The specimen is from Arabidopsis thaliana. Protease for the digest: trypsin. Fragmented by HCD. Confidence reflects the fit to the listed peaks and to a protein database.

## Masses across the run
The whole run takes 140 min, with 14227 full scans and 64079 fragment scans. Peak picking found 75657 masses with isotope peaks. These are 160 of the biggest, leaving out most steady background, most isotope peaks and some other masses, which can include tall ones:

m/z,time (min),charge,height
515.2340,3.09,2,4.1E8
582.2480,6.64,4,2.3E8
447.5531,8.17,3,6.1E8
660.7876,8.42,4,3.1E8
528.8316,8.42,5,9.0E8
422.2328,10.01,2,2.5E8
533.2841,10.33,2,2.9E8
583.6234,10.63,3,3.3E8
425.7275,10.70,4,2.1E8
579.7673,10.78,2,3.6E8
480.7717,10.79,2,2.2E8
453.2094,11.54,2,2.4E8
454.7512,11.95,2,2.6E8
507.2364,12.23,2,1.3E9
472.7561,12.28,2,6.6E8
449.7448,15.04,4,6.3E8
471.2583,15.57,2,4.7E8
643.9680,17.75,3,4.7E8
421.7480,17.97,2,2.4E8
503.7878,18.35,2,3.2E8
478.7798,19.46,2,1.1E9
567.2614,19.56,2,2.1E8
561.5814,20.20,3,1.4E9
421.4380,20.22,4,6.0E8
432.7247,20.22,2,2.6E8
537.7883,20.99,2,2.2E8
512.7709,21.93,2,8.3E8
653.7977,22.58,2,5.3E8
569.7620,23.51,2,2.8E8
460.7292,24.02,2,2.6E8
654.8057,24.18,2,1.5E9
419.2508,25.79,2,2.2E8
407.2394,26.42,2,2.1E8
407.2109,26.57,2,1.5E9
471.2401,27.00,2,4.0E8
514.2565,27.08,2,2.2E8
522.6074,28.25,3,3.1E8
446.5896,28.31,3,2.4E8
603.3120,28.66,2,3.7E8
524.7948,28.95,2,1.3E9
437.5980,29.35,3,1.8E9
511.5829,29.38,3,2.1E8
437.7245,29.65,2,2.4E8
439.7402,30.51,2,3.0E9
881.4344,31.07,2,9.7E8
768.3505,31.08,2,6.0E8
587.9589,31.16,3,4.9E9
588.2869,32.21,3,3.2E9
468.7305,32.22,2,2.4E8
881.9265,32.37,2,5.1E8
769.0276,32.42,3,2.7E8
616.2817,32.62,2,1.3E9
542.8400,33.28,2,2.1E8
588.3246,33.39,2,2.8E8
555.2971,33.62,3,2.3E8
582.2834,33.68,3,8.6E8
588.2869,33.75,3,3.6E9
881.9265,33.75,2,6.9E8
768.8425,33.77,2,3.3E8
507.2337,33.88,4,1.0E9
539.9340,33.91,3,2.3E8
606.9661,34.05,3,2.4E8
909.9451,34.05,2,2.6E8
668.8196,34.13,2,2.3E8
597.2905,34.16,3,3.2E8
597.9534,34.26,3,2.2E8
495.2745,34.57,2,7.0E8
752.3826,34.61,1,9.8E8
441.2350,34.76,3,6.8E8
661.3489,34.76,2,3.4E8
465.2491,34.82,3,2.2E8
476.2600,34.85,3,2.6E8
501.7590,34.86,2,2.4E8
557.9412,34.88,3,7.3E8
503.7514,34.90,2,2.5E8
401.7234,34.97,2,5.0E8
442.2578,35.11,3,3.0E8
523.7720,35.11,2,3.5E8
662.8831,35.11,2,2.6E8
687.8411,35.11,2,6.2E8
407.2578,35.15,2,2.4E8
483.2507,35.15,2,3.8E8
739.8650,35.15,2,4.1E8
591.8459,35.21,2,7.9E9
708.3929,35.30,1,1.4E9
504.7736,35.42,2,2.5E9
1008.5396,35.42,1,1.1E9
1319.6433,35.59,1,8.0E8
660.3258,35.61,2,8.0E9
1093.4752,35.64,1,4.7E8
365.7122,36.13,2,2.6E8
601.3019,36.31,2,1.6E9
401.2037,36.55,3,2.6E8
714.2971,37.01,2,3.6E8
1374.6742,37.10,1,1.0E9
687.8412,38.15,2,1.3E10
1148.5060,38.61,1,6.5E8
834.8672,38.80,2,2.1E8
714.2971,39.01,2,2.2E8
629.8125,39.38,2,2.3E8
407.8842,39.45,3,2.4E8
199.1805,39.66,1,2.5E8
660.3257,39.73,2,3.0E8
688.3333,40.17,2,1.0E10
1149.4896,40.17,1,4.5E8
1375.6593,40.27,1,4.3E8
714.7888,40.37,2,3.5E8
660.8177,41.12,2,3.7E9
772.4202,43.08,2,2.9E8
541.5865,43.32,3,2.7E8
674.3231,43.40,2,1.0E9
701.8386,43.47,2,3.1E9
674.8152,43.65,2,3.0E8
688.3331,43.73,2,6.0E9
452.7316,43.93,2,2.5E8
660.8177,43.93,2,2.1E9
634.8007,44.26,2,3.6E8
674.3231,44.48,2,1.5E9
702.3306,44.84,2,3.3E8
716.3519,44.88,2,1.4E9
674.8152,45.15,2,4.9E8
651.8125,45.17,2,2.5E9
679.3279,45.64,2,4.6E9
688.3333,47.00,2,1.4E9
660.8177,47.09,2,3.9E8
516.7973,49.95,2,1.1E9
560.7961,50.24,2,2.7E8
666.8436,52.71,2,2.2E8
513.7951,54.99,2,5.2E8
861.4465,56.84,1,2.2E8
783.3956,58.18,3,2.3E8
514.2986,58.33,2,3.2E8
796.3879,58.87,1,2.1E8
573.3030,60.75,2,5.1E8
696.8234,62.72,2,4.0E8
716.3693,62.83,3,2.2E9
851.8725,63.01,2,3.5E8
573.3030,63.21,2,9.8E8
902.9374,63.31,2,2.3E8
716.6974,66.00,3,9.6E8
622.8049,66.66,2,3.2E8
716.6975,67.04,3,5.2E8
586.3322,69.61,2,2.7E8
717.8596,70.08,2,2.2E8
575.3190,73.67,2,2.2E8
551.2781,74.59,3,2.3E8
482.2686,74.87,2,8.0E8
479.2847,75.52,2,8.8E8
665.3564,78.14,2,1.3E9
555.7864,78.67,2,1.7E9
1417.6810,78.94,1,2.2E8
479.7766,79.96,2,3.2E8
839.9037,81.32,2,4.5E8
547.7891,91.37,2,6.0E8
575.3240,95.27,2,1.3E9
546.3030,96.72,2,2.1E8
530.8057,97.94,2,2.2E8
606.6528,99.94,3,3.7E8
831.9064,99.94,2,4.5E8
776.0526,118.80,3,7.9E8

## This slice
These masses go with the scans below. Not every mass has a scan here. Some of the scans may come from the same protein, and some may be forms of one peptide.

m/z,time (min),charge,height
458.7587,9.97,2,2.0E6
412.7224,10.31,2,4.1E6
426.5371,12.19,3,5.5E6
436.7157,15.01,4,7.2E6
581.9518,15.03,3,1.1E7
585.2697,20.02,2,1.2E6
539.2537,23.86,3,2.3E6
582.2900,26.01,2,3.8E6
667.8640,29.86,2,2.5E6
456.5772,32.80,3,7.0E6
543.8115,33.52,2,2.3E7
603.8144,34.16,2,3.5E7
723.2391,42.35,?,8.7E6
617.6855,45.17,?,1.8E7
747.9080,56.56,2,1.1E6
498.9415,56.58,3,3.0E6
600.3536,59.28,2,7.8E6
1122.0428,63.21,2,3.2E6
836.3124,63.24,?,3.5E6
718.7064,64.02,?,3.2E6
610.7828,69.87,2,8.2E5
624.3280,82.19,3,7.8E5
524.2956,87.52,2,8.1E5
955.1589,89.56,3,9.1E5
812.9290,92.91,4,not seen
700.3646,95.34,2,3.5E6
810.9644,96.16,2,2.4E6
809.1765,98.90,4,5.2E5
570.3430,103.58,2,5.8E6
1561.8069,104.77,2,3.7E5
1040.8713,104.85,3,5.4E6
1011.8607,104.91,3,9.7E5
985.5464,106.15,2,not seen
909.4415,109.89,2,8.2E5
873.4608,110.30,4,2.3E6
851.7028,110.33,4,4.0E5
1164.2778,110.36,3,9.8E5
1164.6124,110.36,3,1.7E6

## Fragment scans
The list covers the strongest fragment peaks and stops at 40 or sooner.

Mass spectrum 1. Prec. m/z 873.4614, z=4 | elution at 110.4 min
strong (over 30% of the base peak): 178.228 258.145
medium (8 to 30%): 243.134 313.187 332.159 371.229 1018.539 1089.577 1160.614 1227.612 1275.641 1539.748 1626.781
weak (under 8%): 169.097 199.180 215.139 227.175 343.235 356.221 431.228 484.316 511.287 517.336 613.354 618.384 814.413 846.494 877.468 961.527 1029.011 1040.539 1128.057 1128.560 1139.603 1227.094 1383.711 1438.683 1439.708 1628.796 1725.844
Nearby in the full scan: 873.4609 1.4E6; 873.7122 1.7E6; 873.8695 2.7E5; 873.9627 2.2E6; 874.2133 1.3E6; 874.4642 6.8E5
Candidate peptides:
* SGLLLELPSKPTPTPAYVSTYDAAGDEVTKLEK - 99%
From: rRNA biogenesis protein RRP5 (RRP5, F4J8K6)
Annotated peaks: y4 517.336 | y5 618.384 | y7 846.494 | y8 961.527 | y9 1018.539 | y10 1089.577 | y11 1160.614 | y12 1275.641 | y13 1438.683 | y14 1539.748 | y15 1626.781 | y16 1725.844 | y19^2+ 1029.011 | y21^2+ 1128.057 | y23^2+ 1227.094 | b3 258.145 | b4 371.229 | b5 484.316 | b6 613.354 | a4 343.235 | int PA 169.097 | int LL-CO 199.180 | int LE-CO 215.139 | int LL 227.175 | int LE 243.134 | int PSK 313.187 | int PAY 332.159 | int PAYV 431.228 | int PSKPT 511.287 | y21^2+ iso1 1128.560

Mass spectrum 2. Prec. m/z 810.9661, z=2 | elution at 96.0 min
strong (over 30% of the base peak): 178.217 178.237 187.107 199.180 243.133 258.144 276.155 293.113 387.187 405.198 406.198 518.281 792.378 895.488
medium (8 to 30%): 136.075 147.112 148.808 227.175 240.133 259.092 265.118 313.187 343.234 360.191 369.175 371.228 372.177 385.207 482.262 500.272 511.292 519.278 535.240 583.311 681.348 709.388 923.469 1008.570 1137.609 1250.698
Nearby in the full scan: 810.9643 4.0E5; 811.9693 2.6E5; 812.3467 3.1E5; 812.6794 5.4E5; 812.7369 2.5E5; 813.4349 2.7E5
Candidate peptides:
* SGLLLELPSKPTPTPA - 99%
From: rRNA biogenesis protein RRP5 (RRP5, F4J8K6)
Annotated peaks: y2 187.107 | y4 385.207 | y6 583.311 | y9 895.488 | y10 1008.570 | y11 1137.609 | y12 1250.698 | b3 258.144 | b4 371.228 | b3-H2O 240.133 | a4 343.234 | int PSK 313.187

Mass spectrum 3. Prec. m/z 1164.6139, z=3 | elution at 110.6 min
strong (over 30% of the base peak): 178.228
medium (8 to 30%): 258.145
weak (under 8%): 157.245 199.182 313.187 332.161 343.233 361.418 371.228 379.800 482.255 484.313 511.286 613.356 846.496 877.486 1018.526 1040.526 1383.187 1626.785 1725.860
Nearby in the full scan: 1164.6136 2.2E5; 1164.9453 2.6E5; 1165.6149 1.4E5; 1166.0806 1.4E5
Candidate peptides:
* SGLLLELPSKPTPTPAYVSTYDAAGDEVTKLEK isolated at M+1 - 90%
From: rRNA biogenesis protein RRP5 (RRP5, F4J8K6)
Annotated peaks: y7 846.496 | y15 1626.785 | y16 1725.860 | y26^2+ 1383.187 | b3 258.145 | b4 371.228 | b5 484.313 | b6 613.356 | a4 343.233 | int PSK 313.187 | int PAY 332.161 | int PSKPT 511.286

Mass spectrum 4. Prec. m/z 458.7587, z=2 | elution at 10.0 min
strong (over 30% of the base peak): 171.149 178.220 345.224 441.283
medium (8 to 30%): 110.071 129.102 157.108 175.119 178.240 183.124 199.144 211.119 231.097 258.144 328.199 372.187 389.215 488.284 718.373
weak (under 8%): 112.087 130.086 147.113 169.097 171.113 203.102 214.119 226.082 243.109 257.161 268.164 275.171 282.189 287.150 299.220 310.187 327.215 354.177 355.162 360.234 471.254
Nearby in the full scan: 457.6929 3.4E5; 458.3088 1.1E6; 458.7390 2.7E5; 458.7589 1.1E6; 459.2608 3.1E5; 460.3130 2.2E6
Candidate peptides:
* VVTEVNQK - 99%
From: rRNA biogenesis protein RRP5 (RRP5, F4J8K6)
Annotated peaks: y1 147.113 | y2 275.171 | y3 389.215 | y4 488.284 | y6 718.373 | b2 199.144 | y1-H2O 129.102 | y1-NH3 130.086 | y2-H2O 257.161 | y2-NH3 258.144 | y3-NH3 372.187 | y4-NH3 471.254 | a2 171.149

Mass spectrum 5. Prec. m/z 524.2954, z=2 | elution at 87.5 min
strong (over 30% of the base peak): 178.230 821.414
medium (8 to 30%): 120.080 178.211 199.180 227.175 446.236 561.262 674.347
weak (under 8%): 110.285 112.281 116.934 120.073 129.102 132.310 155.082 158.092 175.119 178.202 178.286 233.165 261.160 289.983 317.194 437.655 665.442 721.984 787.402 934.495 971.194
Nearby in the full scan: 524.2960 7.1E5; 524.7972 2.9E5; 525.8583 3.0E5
Candidate peptides:
* ILFIDPSSR - 99%
From: rRNA biogenesis protein RRP5 (RRP5, F4J8K6)
Annotated peaks: y1 175.119 | y4 446.236 | y5 561.262 | y6 674.347 | y7 821.414 | y8 934.495 | b2 227.175 | y1-NH3 158.092 | a2 199.180 | int LF-CO 233.165 | int LF 261.160 | F immonium 120.080

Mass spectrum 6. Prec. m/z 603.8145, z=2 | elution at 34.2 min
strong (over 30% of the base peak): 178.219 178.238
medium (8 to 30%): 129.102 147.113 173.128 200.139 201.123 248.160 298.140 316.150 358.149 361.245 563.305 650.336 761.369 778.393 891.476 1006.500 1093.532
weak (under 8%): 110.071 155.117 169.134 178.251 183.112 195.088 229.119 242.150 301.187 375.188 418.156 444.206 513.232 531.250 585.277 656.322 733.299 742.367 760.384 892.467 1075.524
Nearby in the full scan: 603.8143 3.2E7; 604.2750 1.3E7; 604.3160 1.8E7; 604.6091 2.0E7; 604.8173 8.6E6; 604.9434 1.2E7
Candidate peptides:
* ISDLQSSDITK - 99%
From: rRNA biogenesis protein RRP5 (RRP5, F4J8K6)
Annotated peaks: y1 147.113 | y2 248.160 | y3 361.245 | y5 563.305 | y6 650.336 | y7 778.393 | y8 891.476 | y9 1006.500 | y10 1093.532 | b2 201.123 | b3 316.150 | y1-H2O 129.102 | y7-H2O 760.384 | y7-NH3 761.369 | y10-H2O 1075.524 | b2-H2O 183.112 | b3-H2O 298.140 | a2 173.128 | int DL 229.119 | int LQ 242.150 | int QSSD 418.156 | int SDLQ 444.206

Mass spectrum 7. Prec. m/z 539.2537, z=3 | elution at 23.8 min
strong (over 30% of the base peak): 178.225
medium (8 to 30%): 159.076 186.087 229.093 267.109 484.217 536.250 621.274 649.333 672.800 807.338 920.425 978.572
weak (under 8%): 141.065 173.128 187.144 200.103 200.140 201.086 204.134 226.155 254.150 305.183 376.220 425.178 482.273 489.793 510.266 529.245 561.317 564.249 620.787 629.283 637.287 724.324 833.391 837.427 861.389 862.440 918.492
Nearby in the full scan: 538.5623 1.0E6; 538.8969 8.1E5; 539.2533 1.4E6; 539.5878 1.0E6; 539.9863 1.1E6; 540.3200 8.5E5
Candidate peptides:
* GTISAEHLADHHEQA - 99%
From: rRNA biogenesis protein RRP5 (RRP5, F4J8K6)
Annotated peaks: y4 484.217 | y5 621.274 | y7 807.338 | y8 920.425 | y9^2+ 529.245 | y11^2+ 629.283 | y12^2+ 672.800 | b2 159.076 | y2-H2O 200.103 | y2-NH3 201.086 | b2-H2O 141.065 | b3-H2O 254.150 | b9-H2O 862.440 | int SAEH 425.178

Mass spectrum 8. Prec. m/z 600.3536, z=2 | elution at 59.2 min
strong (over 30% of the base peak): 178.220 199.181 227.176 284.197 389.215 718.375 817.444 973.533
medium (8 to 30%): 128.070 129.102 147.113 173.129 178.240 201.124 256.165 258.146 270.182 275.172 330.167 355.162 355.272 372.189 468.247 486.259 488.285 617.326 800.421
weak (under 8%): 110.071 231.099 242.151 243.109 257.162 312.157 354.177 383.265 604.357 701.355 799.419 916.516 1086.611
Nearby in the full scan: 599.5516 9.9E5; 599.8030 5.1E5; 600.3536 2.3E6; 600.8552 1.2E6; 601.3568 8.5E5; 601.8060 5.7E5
Relative to scan 4, this peptide measures about 283.19 Da heavier. The peaks in common include that scan's y1, y2, y3, y4 and y6.
Candidate peptides:
* LLGVVTEVNQK - 99%
From: rRNA biogenesis protein RRP5 (RRP5, F4J8K6)
Annotated peaks: y1 147.113 | y2 275.172 | y3 389.215 | y4 488.285 | y5 617.326 | y6 718.375 | y7 817.444 | y8 916.516 | y9 973.533 | y10 1086.611 | b2 227.176 | b3 284.197 | b4 383.265 | y1-H2O 129.102 | y2-H2O 257.162 | y2-NH3 258.146 | y3-NH3 372.189 | y7-NH3 800.421 | a2 199.181 | a4 355.272 | int VT-CO 173.129 | int VT 201.124 | int TE 231.099 | int NQ 243.109 | int GVV 256.165 | int LGV 270.182 | int VTE-H2O 312.157 | int VTE 330.167

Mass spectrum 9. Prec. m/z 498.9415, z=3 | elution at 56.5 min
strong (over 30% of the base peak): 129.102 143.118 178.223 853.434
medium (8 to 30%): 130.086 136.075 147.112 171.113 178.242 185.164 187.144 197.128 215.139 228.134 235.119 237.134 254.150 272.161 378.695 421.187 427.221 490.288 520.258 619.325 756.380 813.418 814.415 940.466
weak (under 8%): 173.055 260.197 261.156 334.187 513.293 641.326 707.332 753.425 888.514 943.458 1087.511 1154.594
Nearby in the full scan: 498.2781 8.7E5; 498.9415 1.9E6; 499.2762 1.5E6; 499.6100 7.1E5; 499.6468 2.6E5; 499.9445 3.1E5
Candidate peptides:
* AVGLTLSPHVVC(cam)NK - 99%
From: rRNA biogenesis protein RRP5 (RRP5, F4J8K6)
Annotated peaks: y1 147.112 | y2 261.156 | y3 421.187 | y4 520.258 | y5 619.325 | y6 756.380 | y6^2+ 378.695 | y7 853.434 | y7^2+ 427.221 | y8 940.466 | y10 1154.594 | b2 171.113 | b3 228.134 | y1-H2O 129.102 | y1-NH3 130.086 | a2 143.118 | int LT-CO 187.144 | int LT-H2O 197.128 | int LT 215.139 | int PH 235.119 | int HV 237.134 | int GLT-H2O 254.150 | int GLT 272.161 | int PHV 334.187 | int PHVVC(cam)N 707.332

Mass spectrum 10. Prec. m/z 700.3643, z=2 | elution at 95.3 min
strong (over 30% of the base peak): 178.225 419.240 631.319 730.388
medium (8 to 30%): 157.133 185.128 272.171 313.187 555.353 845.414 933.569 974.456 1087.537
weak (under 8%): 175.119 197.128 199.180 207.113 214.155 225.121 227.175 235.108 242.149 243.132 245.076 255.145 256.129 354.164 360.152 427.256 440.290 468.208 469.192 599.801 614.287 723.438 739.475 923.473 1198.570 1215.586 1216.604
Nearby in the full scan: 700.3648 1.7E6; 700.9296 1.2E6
Candidate peptides:
* ALQLEDVPDFPR - 99%
From: rRNA biogenesis protein RRP5 (RRP5, F4J8K6)
Annotated peaks: y1 175.119 | y2 272.171 | y3 419.240 | y5 631.319 | y6 730.388 | y7 845.414 | y8 974.456 | y9 1087.537 | b2 185.128 | b3 313.187 | y2-NH3 255.145 | y5-NH3 614.287 | y10-NH3 1198.570 | a2 157.133 | int VP 197.128 | int LQ-CO 214.155 | int LE-H2O 225.121 | int LQ 242.149 | int LE 243.132 | int ED 245.076 | int PDF 360.152

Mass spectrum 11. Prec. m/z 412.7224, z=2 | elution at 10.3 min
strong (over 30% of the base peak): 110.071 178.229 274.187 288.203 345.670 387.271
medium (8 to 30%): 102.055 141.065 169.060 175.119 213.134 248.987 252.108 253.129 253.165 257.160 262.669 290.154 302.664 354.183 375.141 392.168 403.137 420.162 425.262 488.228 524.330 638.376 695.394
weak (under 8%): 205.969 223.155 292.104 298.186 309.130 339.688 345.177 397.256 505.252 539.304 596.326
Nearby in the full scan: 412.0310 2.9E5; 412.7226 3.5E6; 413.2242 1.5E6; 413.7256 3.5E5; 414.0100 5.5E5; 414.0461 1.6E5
Candidate peptides:
* EGNHIRV - 99%
From: rRNA biogenesis protein RRP5 (RRP5, F4J8K6)
Annotated peaks: y2 274.187 | y3 387.271 | y4 524.330 | y4^2+ 262.669 | y5 638.376 | y6 695.394 | b6^2+ 354.183 | y2-NH3 257.160 | y6-NH3^2+ 339.688 | b2-H2O 169.060 | b4-H2O 420.162 | b6-H2O^2+ 345.177 | b6-NH3^2+ 345.670 | a1 102.055 | int NH 252.108 | int GNH 309.130 | H immonium 110.071

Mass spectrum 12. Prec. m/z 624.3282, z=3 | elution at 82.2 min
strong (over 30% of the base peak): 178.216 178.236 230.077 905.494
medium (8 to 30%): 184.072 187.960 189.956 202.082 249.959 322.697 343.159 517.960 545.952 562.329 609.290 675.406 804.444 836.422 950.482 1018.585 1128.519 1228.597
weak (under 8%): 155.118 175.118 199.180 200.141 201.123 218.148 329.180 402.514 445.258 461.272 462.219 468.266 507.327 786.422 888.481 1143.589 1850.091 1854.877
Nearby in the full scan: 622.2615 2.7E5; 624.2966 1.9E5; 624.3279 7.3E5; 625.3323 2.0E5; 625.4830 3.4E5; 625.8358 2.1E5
Candidate peptides:
* KAPPLHVFSGDIFDEAK - 90%
From: rRNA biogenesis protein RRP5 (RRP5, F4J8K6)
Annotated peaks: y2 218.148 | y4 462.219 | y5 609.290 | y10 1128.519 | y15^2+ 836.422 | b2 200.141 | b5 507.327 | b6^2+ 322.697 | y2-NH3 201.123 | y3-H2O 329.180

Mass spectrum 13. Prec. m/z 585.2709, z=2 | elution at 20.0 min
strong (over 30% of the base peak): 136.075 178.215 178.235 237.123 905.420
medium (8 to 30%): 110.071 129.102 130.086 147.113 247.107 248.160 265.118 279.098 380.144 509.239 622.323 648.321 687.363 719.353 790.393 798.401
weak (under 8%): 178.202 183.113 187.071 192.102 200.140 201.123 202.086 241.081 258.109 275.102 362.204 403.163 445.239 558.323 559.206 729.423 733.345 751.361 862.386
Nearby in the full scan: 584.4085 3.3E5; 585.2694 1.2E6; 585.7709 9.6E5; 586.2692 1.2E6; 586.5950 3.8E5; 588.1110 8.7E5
Candidate peptides:
* TYDAAGDEVTK - 99%
From: rRNA biogenesis protein RRP5 (RRP5, F4J8K6)
Annotated peaks: y1 147.113 | y2 248.160 | y6 648.321 | y7 719.353 | y8 790.393 | y9 905.420 | b2 265.118 | b3 380.144 | y1-H2O 129.102 | y1-NH3 130.086 | b2-H2O 247.107 | a2 237.123 | int VT-H2O 183.113 | int DA 187.071 | int VT 201.123 | int DAA 258.109 | int YD 279.098 | Y immonium 136.075

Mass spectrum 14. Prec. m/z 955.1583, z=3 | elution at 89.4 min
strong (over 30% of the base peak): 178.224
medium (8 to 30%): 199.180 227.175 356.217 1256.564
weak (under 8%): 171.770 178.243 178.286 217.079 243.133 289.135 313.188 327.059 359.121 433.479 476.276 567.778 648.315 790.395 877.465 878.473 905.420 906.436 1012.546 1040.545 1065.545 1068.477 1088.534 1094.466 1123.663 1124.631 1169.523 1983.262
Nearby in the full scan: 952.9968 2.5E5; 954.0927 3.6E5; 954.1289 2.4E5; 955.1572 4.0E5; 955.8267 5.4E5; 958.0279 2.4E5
Compared with scan 13, this peptide measures about 1693.93 Da heavier. Recurring here: that scan's y6, y8 and y9.
Candidate peptides:
* LLELPSKPTPTPAYVSTYDAAGDEVTK - 90%
From: rRNA biogenesis protein RRP5 (RRP5, F4J8K6)
Annotated peaks: y4 476.276 | y6 648.315 | y8 790.395 | y9 905.420 | y10 1068.477 | y11 1169.523 | y12 1256.564 | b2 227.175 | b3 356.217 | a2 199.180 | int PSK 313.188

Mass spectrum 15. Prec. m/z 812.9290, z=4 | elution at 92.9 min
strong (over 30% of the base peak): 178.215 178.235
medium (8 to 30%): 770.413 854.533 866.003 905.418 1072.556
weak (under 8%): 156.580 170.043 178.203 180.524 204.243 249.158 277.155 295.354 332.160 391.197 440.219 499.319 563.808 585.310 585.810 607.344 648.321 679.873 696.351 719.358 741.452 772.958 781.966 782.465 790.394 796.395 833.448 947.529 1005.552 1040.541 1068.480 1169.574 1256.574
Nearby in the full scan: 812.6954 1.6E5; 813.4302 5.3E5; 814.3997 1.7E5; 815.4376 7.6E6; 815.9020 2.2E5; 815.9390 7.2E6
Relative to scan 14, the neutral mass is about 385.23 Da heavier. Recurring here: scan 14's y6, y8, y9, y10 and y12. Shifted by that mass: that scan's b3 to 741.452 (b7 here).
Candidate peptides:
* KSGLLLELPSKPTPTPAYVSTYDAAGDEVTK - 90%
From: rRNA biogenesis protein RRP5 (RRP5, F4J8K6)
Annotated peaks: y6 648.321 | y7 719.358 | y8 790.394 | y9 905.418 | y10 1068.480 | y12 1256.574 | b5 499.319 | b7 741.452 | b8 854.533 | b15^2+ 781.966 | b17^2+ 866.003 | b18^2+ 947.529 | b15-H2O^2+ 772.958 | int PAY 332.160 | b15^2+ iso1 782.465

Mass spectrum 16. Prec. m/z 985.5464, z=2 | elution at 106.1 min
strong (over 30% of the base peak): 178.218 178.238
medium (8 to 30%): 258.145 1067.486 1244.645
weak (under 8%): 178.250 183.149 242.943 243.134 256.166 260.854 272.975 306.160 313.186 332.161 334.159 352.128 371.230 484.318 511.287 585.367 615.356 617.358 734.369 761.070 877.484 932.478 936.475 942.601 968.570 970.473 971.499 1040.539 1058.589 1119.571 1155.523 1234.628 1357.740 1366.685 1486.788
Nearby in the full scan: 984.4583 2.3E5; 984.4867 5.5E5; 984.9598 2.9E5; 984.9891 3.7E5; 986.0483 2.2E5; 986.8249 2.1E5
Relative to scan 2, the neutral mass is about 349.16 Da heavier. The peaks in common include that scan's b3 and b4. Moved by the same mass: scan 2's y4 to 734.369 (y7 here), y6 to 932.478 (y9 here), y9 to 1244.645 (y12 here), y10 to 1357.740 (y13 here), y11 to 1486.788 (y14 here).
Candidate peptides:
* SGLLLELPSKPTPTPAYVS - 90%
From: rRNA biogenesis protein RRP5 (RRP5, F4J8K6)
Annotated peaks: y7 734.369 | y9 932.478 | y12 1244.645 | y13 1357.740 | y14 1486.788 | b3 258.145 | b4 371.230 | b5 484.318

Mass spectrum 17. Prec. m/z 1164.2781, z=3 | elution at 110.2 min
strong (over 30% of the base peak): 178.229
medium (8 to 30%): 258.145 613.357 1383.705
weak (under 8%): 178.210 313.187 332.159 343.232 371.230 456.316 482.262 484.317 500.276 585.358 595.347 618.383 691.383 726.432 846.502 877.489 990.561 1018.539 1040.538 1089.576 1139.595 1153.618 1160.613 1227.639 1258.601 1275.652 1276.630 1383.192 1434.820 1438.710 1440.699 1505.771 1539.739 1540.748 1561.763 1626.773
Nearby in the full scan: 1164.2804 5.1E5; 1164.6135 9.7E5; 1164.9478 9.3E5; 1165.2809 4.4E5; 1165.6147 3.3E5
Same neutral mass as scan 1, at another charge and at about the same time. The peaks in common include that scan's y7, y9, y10, y11, y12, y13, y14 and y15.
Candidate peptides:
* SGLLLELPSKPTPTPAYVSTYDAAGDEVTKLEK - 90%
From: rRNA biogenesis protein RRP5 (RRP5, F4J8K6)
Annotated peaks: y5 618.383 | y7 846.502 | y9 1018.539 | y10 1089.576 | y11 1160.613 | y12 1275.652 | y13 1438.710 | y14 1539.739 | y15 1626.773 | y26^2+ 1383.192 | b3 258.145 | b4 371.230 | b5 484.317 | b6 613.357 | b7 726.432 | b14 1434.820 | y12-NH3 1258.601 | b6-H2O 595.347 | a4 343.232 | a5 456.316 | a6 585.358 | int PSK 313.187 | int PAY 332.159 | y26^2+ iso1 1383.705 | y14 iso1 1540.748

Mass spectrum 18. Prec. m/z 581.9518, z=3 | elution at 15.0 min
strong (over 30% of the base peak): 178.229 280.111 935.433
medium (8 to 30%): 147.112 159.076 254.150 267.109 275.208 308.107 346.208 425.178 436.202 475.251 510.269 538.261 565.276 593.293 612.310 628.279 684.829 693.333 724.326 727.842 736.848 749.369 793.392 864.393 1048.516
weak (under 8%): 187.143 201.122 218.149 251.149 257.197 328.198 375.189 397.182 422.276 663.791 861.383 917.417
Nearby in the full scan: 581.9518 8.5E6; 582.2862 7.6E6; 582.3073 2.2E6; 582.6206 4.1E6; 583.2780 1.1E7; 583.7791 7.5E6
Relative to scan 7, the neutral mass is about 128.09 Da heavier. Recurring here: that scan's b2. Shifted by that mass, divided by the ion's charge: that scan's y4 to 612.310 (y5 here), y5 to 749.369 (y6 here), y7 to 935.433 (y8 here), y8 to 1048.516 (y9 here), y9^2+ to 593.293 (y10^2+ here).
Candidate peptides:
* GTISAEHLADHHEQAK - 99%
From: rRNA biogenesis protein RRP5 (RRP5, F4J8K6)
Annotated peaks: y1 147.112 | y2 218.149 | y3 346.208 | y4 475.251 | y5 612.310 | y6 749.369 | y6^2+ 375.189 | y7 864.393 | y8 935.433 | y9 1048.516 | y10^2+ 593.293 | y12^2+ 693.333 | y13^2+ 736.848 | y14^2+ 793.392 | b2 159.076 | y2-NH3 201.122 | y3-H2O 328.198 | y8-H2O 917.417 | y13-H2O^2+ 727.842 | b3-H2O 254.150 | int HL 251.149 | int EH 267.109 | int SAEH 425.178

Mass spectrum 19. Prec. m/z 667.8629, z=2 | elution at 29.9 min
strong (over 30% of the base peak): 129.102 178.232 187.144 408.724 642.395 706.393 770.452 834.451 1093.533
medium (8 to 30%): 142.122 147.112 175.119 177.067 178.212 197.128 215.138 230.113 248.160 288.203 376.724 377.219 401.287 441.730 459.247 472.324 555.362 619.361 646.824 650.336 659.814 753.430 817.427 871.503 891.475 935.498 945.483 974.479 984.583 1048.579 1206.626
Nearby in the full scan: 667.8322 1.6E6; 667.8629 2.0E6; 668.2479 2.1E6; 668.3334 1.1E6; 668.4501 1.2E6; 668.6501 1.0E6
Compared with scan 6, this peptide measures about 128.10 Da heavier. Shared peaks include scan 6's y1, y2, y6, y8 and y10.
Candidate peptides:
* KISDLQSSDITK - 90%
From: rRNA biogenesis protein RRP5 (RRP5, F4J8K6)
Annotated peaks: y1 147.112 | y2 248.160 | y6 650.336 | y8 891.475 | y10 1093.533 | y11 1206.626 | b9 974.479 | y1-H2O 129.102 | y4-NH3 459.247

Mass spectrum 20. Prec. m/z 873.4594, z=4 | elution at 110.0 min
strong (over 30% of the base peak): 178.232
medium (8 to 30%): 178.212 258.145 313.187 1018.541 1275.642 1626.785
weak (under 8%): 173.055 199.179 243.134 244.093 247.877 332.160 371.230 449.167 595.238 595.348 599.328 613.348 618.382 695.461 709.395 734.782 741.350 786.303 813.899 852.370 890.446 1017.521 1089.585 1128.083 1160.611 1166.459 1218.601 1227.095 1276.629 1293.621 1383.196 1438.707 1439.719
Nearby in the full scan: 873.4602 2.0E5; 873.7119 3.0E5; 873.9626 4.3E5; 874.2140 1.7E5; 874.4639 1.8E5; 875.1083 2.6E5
Same neutral mass as scan 17, in a different charge state and at about the same time. The peaks in common include that scan's y5, y9, y10, y11, y12, y13, y15 and y26^2+.
Candidate peptides:
* SGLLLELPSKPTPTPAYVSTYDAAGDEVTKLEK - 90%
From: rRNA biogenesis protein RRP5 (RRP5, F4J8K6)
Annotated peaks: y5 618.382 | y9 1018.541 | y10 1089.585 | y11 1160.611 | y12 1275.642 | y13 1438.707 | y15 1626.785 | y15^2+ 813.899 | y23^2+ 1227.095 | y26^2+ 1383.196 | y27^2+ 1439.719 | b3 258.145 | b4 371.230 | b6 613.348 | y23-NH3^2+ 1218.601 | b6-H2O 595.348 | b14-NH3^2+ 709.395 | int AGD 244.093 | int PSK 313.187 | int PAY 332.160

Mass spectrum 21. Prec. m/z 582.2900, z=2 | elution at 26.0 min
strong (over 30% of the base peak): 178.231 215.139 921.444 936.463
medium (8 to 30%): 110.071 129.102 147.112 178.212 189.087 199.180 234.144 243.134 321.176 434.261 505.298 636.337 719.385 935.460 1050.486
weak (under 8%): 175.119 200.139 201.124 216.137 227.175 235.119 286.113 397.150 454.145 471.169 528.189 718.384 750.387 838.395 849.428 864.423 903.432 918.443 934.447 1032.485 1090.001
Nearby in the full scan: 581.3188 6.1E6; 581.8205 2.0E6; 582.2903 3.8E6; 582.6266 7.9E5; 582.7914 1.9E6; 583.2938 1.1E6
Candidate peptides:
* IEGNNMALSSK - 99%
From: rRNA biogenesis protein RRP5 (RRP5, F4J8K6)
Annotated peaks: y1 147.112 | y2 234.144 | y3 321.176 | y4 434.261 | y5 505.298 | y6 636.337 | y7 750.387 | y8 864.423 | y9 921.444 | y10 1050.486 | b2 243.134 | y1-H2O 129.102 | y9-H2O 903.432 | y10-H2O 1032.485 | a2 215.139 | int LS 201.124 | int GNN 286.113

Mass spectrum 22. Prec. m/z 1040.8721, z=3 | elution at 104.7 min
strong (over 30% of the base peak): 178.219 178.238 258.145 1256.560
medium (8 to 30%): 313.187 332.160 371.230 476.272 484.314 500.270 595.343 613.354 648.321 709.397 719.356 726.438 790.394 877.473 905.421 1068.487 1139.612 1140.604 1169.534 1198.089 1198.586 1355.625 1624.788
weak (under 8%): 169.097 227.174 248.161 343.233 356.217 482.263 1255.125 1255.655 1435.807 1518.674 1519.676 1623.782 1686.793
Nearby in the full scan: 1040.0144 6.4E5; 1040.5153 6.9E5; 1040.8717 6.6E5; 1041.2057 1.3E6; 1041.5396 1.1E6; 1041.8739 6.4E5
Compared with scan 15, the neutral mass is about 128.09 Da lighter. Shared peaks include scan 15's y6, y7, y8, y9, y10 and y12. Shifted by that mass: that scan's b5 to 371.230 (b4 here), b7 to 613.354 (b6 here), b8 to 726.438 (b7 here).
Candidate peptides:
* SGLLLELPSKPTPTPAYVSTYDAAGDEVTK - 99%
From: rRNA biogenesis protein RRP5 (RRP5, F4J8K6)
Annotated peaks: y2 248.161 | y4 476.272 | y6 648.321 | y7 719.356 | y8 790.394 | y9 905.421 | y10 1068.487 | y11 1169.534 | y12 1256.560 | y13 1355.625 | y16 1686.793 | y23^2+ 1198.089 | b3 258.145 | b4 371.230 | b5 484.314 | b6 613.354 | b7 726.438 | b6-H2O 595.343 | b14-NH3^2+ 709.397 | a4 343.233 | int PA 169.097 | int LL 227.174 | int PSK 313.187 | int PAY 332.160 | int LLE 356.217 | y23^2+ iso1 1198.586

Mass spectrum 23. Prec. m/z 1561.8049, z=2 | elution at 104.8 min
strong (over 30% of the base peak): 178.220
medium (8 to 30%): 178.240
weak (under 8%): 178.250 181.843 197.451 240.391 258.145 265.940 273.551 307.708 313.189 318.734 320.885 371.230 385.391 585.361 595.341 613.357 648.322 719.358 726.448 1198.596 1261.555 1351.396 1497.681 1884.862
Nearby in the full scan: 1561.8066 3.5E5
Candidate peptides:
* SGLLLELPSKPTPTPAYVSTYDAAGDEVTK isolated at M+2 - 60%
From: rRNA biogenesis protein RRP5 (RRP5, F4J8K6), if the peptide is right
Annotated peaks: y6 648.322 | y7 719.358 | b3 258.145 | b4 371.230 | b6 613.357 | b7 726.448 | b6-H2O 595.341 | a6 585.361

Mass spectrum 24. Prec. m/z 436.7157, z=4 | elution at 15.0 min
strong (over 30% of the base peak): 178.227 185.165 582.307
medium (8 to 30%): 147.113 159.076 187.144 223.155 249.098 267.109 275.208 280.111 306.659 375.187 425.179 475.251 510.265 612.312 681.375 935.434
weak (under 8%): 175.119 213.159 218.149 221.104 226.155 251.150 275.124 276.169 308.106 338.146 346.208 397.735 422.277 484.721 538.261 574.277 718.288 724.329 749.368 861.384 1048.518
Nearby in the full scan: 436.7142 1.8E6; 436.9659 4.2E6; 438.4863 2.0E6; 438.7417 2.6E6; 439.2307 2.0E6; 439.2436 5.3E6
Same neutral mass as scan 18, in a different charge state and at about the same time. The peaks in common include that scan's y2, y3, y4, y5, y6, y6^2+, y8 and y9.
Candidate peptides:
* GTISAEHLADHHEQAK - 99%
From: rRNA biogenesis protein RRP5 (RRP5, F4J8K6)
Annotated peaks: y1 147.113 | y2 218.149 | y3 346.208 | y4 475.251 | y5 612.312 | y5^2+ 306.659 | y6 749.368 | y6^2+ 375.187 | y8 935.434 | y9 1048.518 | b2 159.076 | int AEH 338.146 | int SAEH 425.179

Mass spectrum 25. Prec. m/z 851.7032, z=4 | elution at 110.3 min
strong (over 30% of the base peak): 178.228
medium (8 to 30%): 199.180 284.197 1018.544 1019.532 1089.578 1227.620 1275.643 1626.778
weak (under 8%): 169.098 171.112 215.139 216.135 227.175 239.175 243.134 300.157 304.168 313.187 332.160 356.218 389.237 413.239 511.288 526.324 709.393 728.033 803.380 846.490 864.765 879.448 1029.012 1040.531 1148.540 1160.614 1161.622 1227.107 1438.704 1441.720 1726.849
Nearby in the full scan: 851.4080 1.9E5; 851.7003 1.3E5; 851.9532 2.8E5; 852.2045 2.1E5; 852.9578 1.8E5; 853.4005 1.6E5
Relative to scan 20, the neutral mass is about 87.02 Da lighter. The two peak together, so the shorter may have broken off the longer in the ion source. Recurring here: that scan's y9, y10, y11, y12, y13, y15 and y23^2+. Shifted by that mass: that scan's b6 to 526.324 (b5 here).
Candidate peptides:
* GLLLELPSKPTPTPAYVSTYDAAGDEVTKLEK - 90%
From: rRNA biogenesis protein RRP5 (RRP5, F4J8K6)
Annotated peaks: y3 389.237 | y7 846.490 | y9 1018.544 | y10 1089.578 | y11 1160.614 | y12 1275.643 | y13 1438.704 | y15 1626.778 | y19^2+ 1029.012 | y23^2+ 1227.107 | b2 171.112 | b3 284.197 | b5 526.324 | int TPT 300.157 | int PSK 313.187 | int PAY 332.160 | int LLE 356.218 | int PSKPT 511.288 | y11 iso1 1161.622

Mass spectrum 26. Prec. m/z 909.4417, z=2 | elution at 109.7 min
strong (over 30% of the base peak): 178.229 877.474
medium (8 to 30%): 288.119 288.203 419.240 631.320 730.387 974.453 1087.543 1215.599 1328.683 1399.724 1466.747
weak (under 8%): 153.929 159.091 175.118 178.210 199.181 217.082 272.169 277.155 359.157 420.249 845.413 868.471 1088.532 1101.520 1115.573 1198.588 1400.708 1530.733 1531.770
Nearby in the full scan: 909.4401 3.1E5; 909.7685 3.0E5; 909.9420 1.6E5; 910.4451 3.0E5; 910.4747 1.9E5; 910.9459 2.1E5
Against scan 10, the neutral mass is about 418.15 Da heavier. Shared peaks include that scan's y1, y2, y3, y5, y6, y7, y8 and y9.
Candidate peptides:
* SEAMALQLEDVPDFPR - 99%
From: rRNA biogenesis protein RRP5 (RRP5, F4J8K6)
Annotated peaks: y1 175.118 | y2 272.169 | y3 419.240 | y5 631.320 | y6 730.387 | y7 845.413 | y8 974.453 | y9 1087.543 | y10 1215.599 | y11 1328.683 | y12 1399.724 | b2 217.082 | b3 288.119

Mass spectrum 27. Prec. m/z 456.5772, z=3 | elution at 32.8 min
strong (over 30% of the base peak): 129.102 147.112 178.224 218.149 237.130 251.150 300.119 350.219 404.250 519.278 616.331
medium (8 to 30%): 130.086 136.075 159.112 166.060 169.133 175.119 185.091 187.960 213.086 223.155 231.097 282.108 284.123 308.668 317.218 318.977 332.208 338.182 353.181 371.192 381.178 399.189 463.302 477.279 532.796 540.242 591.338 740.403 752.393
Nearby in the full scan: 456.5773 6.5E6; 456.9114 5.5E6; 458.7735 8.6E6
Candidate peptides:
* IVHLSSDPDSVAK - 98%
From: rRNA biogenesis protein RRP5 (RRP5, F4J8K6)
Annotated peaks: y1 147.112 | y2 218.149 | y3 317.218 | y3^2+ 159.112 | y4 404.250 | y5 519.278 | y6 616.331 | y6^2+ 308.668 | b3 350.219 | b4 463.302 | b7 752.393 | y1-H2O 129.102 | y1-NH3 130.086 | b3-H2O 332.208 | int DP-CO 185.091 | int DP 213.086 | int HL-CO 223.155 | int HL 251.150 | int SDP-H2O 282.108 | int SDP 300.119 | int HLS 338.182 | int PDSV 399.189

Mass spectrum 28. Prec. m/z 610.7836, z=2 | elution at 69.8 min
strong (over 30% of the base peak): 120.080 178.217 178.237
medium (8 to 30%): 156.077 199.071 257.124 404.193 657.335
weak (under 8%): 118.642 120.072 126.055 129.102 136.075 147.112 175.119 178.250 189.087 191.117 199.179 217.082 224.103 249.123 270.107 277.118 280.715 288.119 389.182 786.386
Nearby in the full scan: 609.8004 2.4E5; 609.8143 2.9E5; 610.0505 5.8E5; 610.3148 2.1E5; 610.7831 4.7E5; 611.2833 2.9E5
Candidate peptides:
* ESAFEGPVFTH - 99%
From: rRNA biogenesis protein RRP5 (RRP5, F4J8K6)
Annotated peaks: y1 156.077 | y2 257.124 | y3 404.193 | y6 657.335 | b2 217.082 | b3 288.119 | b2-H2O 199.071 | b3-H2O 270.107 | a2 189.087 | F immonium 120.080

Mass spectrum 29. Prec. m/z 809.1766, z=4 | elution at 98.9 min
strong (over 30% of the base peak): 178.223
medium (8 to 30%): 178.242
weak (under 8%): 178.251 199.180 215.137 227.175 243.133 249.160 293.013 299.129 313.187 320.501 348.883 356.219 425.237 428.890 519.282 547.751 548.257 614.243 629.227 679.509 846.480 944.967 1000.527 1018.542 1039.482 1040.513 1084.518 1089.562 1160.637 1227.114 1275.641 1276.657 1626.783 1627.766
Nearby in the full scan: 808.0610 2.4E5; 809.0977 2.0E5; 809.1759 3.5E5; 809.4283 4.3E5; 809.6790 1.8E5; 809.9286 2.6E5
Compared with scan 25, the neutral mass is about 170.11 Da lighter. Shared peaks include that scan's y7, y9, y10, y11, y12, y15 and y23^2+. Shifted by that mass: that scan's b5 to 356.219 (b3 here).
Candidate peptides:
* LLELPSKPTPTPAYVSTYDAAGDEVTKLEK - 90%
From: rRNA biogenesis protein RRP5 (RRP5, F4J8K6)
Annotated peaks: y7 846.480 | y9 1018.542 | y10 1089.562 | y11 1160.637 | y12 1275.641 | y15 1626.783 | y17^2+ 944.967 | y23^2+ 1227.114 | b2 227.175 | b3 356.219 | y9-H2O 1000.527 | a2 199.180

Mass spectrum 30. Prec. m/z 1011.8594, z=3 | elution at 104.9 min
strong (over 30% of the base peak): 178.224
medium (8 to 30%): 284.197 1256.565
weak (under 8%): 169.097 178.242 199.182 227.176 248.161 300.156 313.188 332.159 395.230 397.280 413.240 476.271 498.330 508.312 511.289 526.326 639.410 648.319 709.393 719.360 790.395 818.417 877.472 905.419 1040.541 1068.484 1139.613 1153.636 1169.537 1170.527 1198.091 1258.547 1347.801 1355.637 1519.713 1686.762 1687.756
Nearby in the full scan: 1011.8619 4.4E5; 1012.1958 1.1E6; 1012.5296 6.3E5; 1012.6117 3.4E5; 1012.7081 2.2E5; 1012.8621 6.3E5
Relative to scan 22, this peptide measures about 87.04 Da lighter. The peaks in common include scan 22's y8, y9, y10, y11, y12, y13, y16 and y23^2+. Moved by the same mass: scan 22's b4 to 284.197 (b3 here), b5 to 397.280 (b4 here), b6 to 526.326 (b5 here), b7 to 639.410 (b6 here).
Candidate peptides:
* GLLLELPSKPTPTPAYVSTYDAAGDEVTK - 99%
From: rRNA biogenesis protein RRP5 (RRP5, F4J8K6)
Annotated peaks: y2 248.161 | y4 476.271 | y6 648.319 | y7 719.360 | y8 790.395 | y9 905.419 | y10 1068.484 | y11 1169.537 | y12 1256.565 | y13 1355.637 | y16 1686.762 | y23^2+ 1198.091 | b3 284.197 | b4 397.280 | b5 526.326 | b6 639.410 | b13 1347.801 | b5-H2O 508.312 | a5 498.330 | int TPT 300.156 | int PSK 313.188 | int PAY 332.159 | int PSKPT 511.289 | y16 iso1 1687.756

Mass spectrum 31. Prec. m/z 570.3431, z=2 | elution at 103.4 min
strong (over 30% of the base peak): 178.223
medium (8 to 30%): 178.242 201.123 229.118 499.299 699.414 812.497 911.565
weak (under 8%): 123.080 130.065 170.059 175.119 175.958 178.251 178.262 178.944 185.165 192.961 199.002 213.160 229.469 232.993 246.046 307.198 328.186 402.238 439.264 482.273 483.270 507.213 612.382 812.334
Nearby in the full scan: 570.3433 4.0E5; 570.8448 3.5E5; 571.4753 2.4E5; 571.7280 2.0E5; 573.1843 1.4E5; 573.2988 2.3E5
Candidate peptides:
* DIVISLPGGLR - 99%
From: rRNA biogenesis protein RRP5 (RRP5, F4J8K6)
Annotated peaks: y1 175.119 | y5 499.299 | y6 612.382 | y7 699.414 | y8 812.497 | y9 911.565 | b2 229.118 | b3 328.186 | y5-NH3 482.273 | a2 201.123 | int IV-CO 185.165 | int IV 213.160

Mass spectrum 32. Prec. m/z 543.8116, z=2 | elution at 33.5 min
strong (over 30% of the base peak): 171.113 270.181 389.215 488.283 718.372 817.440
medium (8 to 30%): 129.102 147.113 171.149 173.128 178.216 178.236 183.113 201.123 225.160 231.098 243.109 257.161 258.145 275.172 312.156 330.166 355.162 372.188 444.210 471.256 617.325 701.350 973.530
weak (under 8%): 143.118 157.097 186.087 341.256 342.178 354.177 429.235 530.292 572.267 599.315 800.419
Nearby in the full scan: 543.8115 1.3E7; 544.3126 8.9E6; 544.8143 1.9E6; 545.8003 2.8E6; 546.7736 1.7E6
Relative to scan 8, the neutral mass is about 113.08 Da lighter. Recurring here: scan 8's y1, y2, y3, y4, y5, y6, y7 and y9. Shifted by that mass: that scan's b3 to 171.113 (b2 here), b4 to 270.181 (b3 here).
Candidate peptides:
* LGVVTEVNQK - 99%
From: rRNA biogenesis protein RRP5 (RRP5, F4J8K6)
Annotated peaks: y1 147.113 | y2 275.172 | y3 389.215 | y4 488.283 | y5 617.325 | y6 718.372 | y7 817.440 | y9 973.530 | b2 171.113 | b3 270.181 | y1-H2O 129.102 | y2-H2O 257.161 | y2-NH3 258.145 | y3-NH3 372.188 | y4-NH3 471.256 | y5-H2O 599.315 | y6-NH3 701.350 | y7-NH3 800.419 | a2 143.118 | int GV 157.097 | int VT-CO 173.128 | int VT-H2O 183.113 | int VT 201.123 | int TE 231.098 | int NQ 243.109 | int VTE-H2O 312.156 | int VTE 330.166 | int VNQ 342.178 | int VVTE 429.235 | int TEVN 444.210

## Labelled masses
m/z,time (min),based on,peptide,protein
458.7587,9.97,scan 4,VVTEVNQK,RRP5
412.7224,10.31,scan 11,EGNHIRV,RRP5
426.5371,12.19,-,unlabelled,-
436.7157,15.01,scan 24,GTISAEHLADHHEQAK,RRP5
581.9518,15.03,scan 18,GTISAEHLADHHEQAK,RRP5
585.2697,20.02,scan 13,TYDAAGDEVTK,RRP5
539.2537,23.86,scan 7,GTISAEHLADHHEQA,RRP5
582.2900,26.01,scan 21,IEGNNMALSSK,RRP5
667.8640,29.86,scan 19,KISDLQSSDITK,RRP5
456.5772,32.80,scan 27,IVHLSSDPDSVAK,RRP5
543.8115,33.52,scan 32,LGVVTEVNQK,RRP5
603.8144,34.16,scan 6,ISDLQSSDITK,RRP5
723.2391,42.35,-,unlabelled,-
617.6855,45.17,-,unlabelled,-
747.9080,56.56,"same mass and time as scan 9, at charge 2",AVGLTLSPHVVC(cam)NK,RRP5
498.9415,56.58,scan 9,AVGLTLSPHVVC(cam)NK,RRP5
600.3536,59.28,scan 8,LLGVVTEVNQK,RRP5
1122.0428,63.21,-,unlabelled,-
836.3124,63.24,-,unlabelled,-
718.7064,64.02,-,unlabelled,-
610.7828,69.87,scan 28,ESAFEGPVFTH,RRP5
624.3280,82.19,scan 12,KAPPLHVFSGDIFDEAK,RRP5
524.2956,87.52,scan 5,ILFIDPSSR,RRP5
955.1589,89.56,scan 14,LLELPSKPTPTPAYVSTYDAAGDEVTK,RRP5
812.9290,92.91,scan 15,KSGLLLELPSKPTPTPAYVSTYDAAGDEVTK,RRP5
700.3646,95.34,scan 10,ALQLEDVPDFPR,RRP5
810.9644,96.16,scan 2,SGLLLELPSKPTPTPA,RRP5
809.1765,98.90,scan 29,LLELPSKPTPTPAYVSTYDAAGDEVTKLEK,RRP5
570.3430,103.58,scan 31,DIVISLPGGLR,RRP5
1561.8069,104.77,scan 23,SGLLLELPSKPTPTPAYVSTYDAAGDEVTK isolated at M+2 (uncertain),"RRP5, if the peptide is right"
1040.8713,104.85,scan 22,SGLLLELPSKPTPTPAYVSTYDAAGDEVTK,RRP5
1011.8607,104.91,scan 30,GLLLELPSKPTPTPAYVSTYDAAGDEVTK,RRP5
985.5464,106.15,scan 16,SGLLLELPSKPTPTPAYVS,RRP5
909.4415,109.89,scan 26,SEAMALQLEDVPDFPR,RRP5
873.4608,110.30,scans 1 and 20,SGLLLELPSKPTPTPAYVSTYDAAGDEVTKLEK,RRP5
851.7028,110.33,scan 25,GLLLELPSKPTPTPAYVSTYDAAGDEVTKLEK,RRP5
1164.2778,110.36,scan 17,SGLLLELPSKPTPTPAYVSTYDAAGDEVTKLEK,RRP5
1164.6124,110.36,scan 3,SGLLLELPSKPTPTPAYVSTYDAAGDEVTKLEK isolated at M+1,RRP5

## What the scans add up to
- Scans 1, 2, 3, 4, 5, 6, 7, 8, 9, 10, 11, 12, 13, 14, 15, 16, 17, 18, 19, 20, 21, 22, 24, 25, 26, 27, 28, 29, 30, 31 and 32: 27 peptides of rRNA biogenesis protein RRP5 (RRP5, F4J8K6). These scans cover residues 38-53, 131-152, 285-297, 369-407, 413-446, 450-456, 474-484, 688-703, 723-733 and 843-854 of its 1920 residues. Scan 23 may belong here too.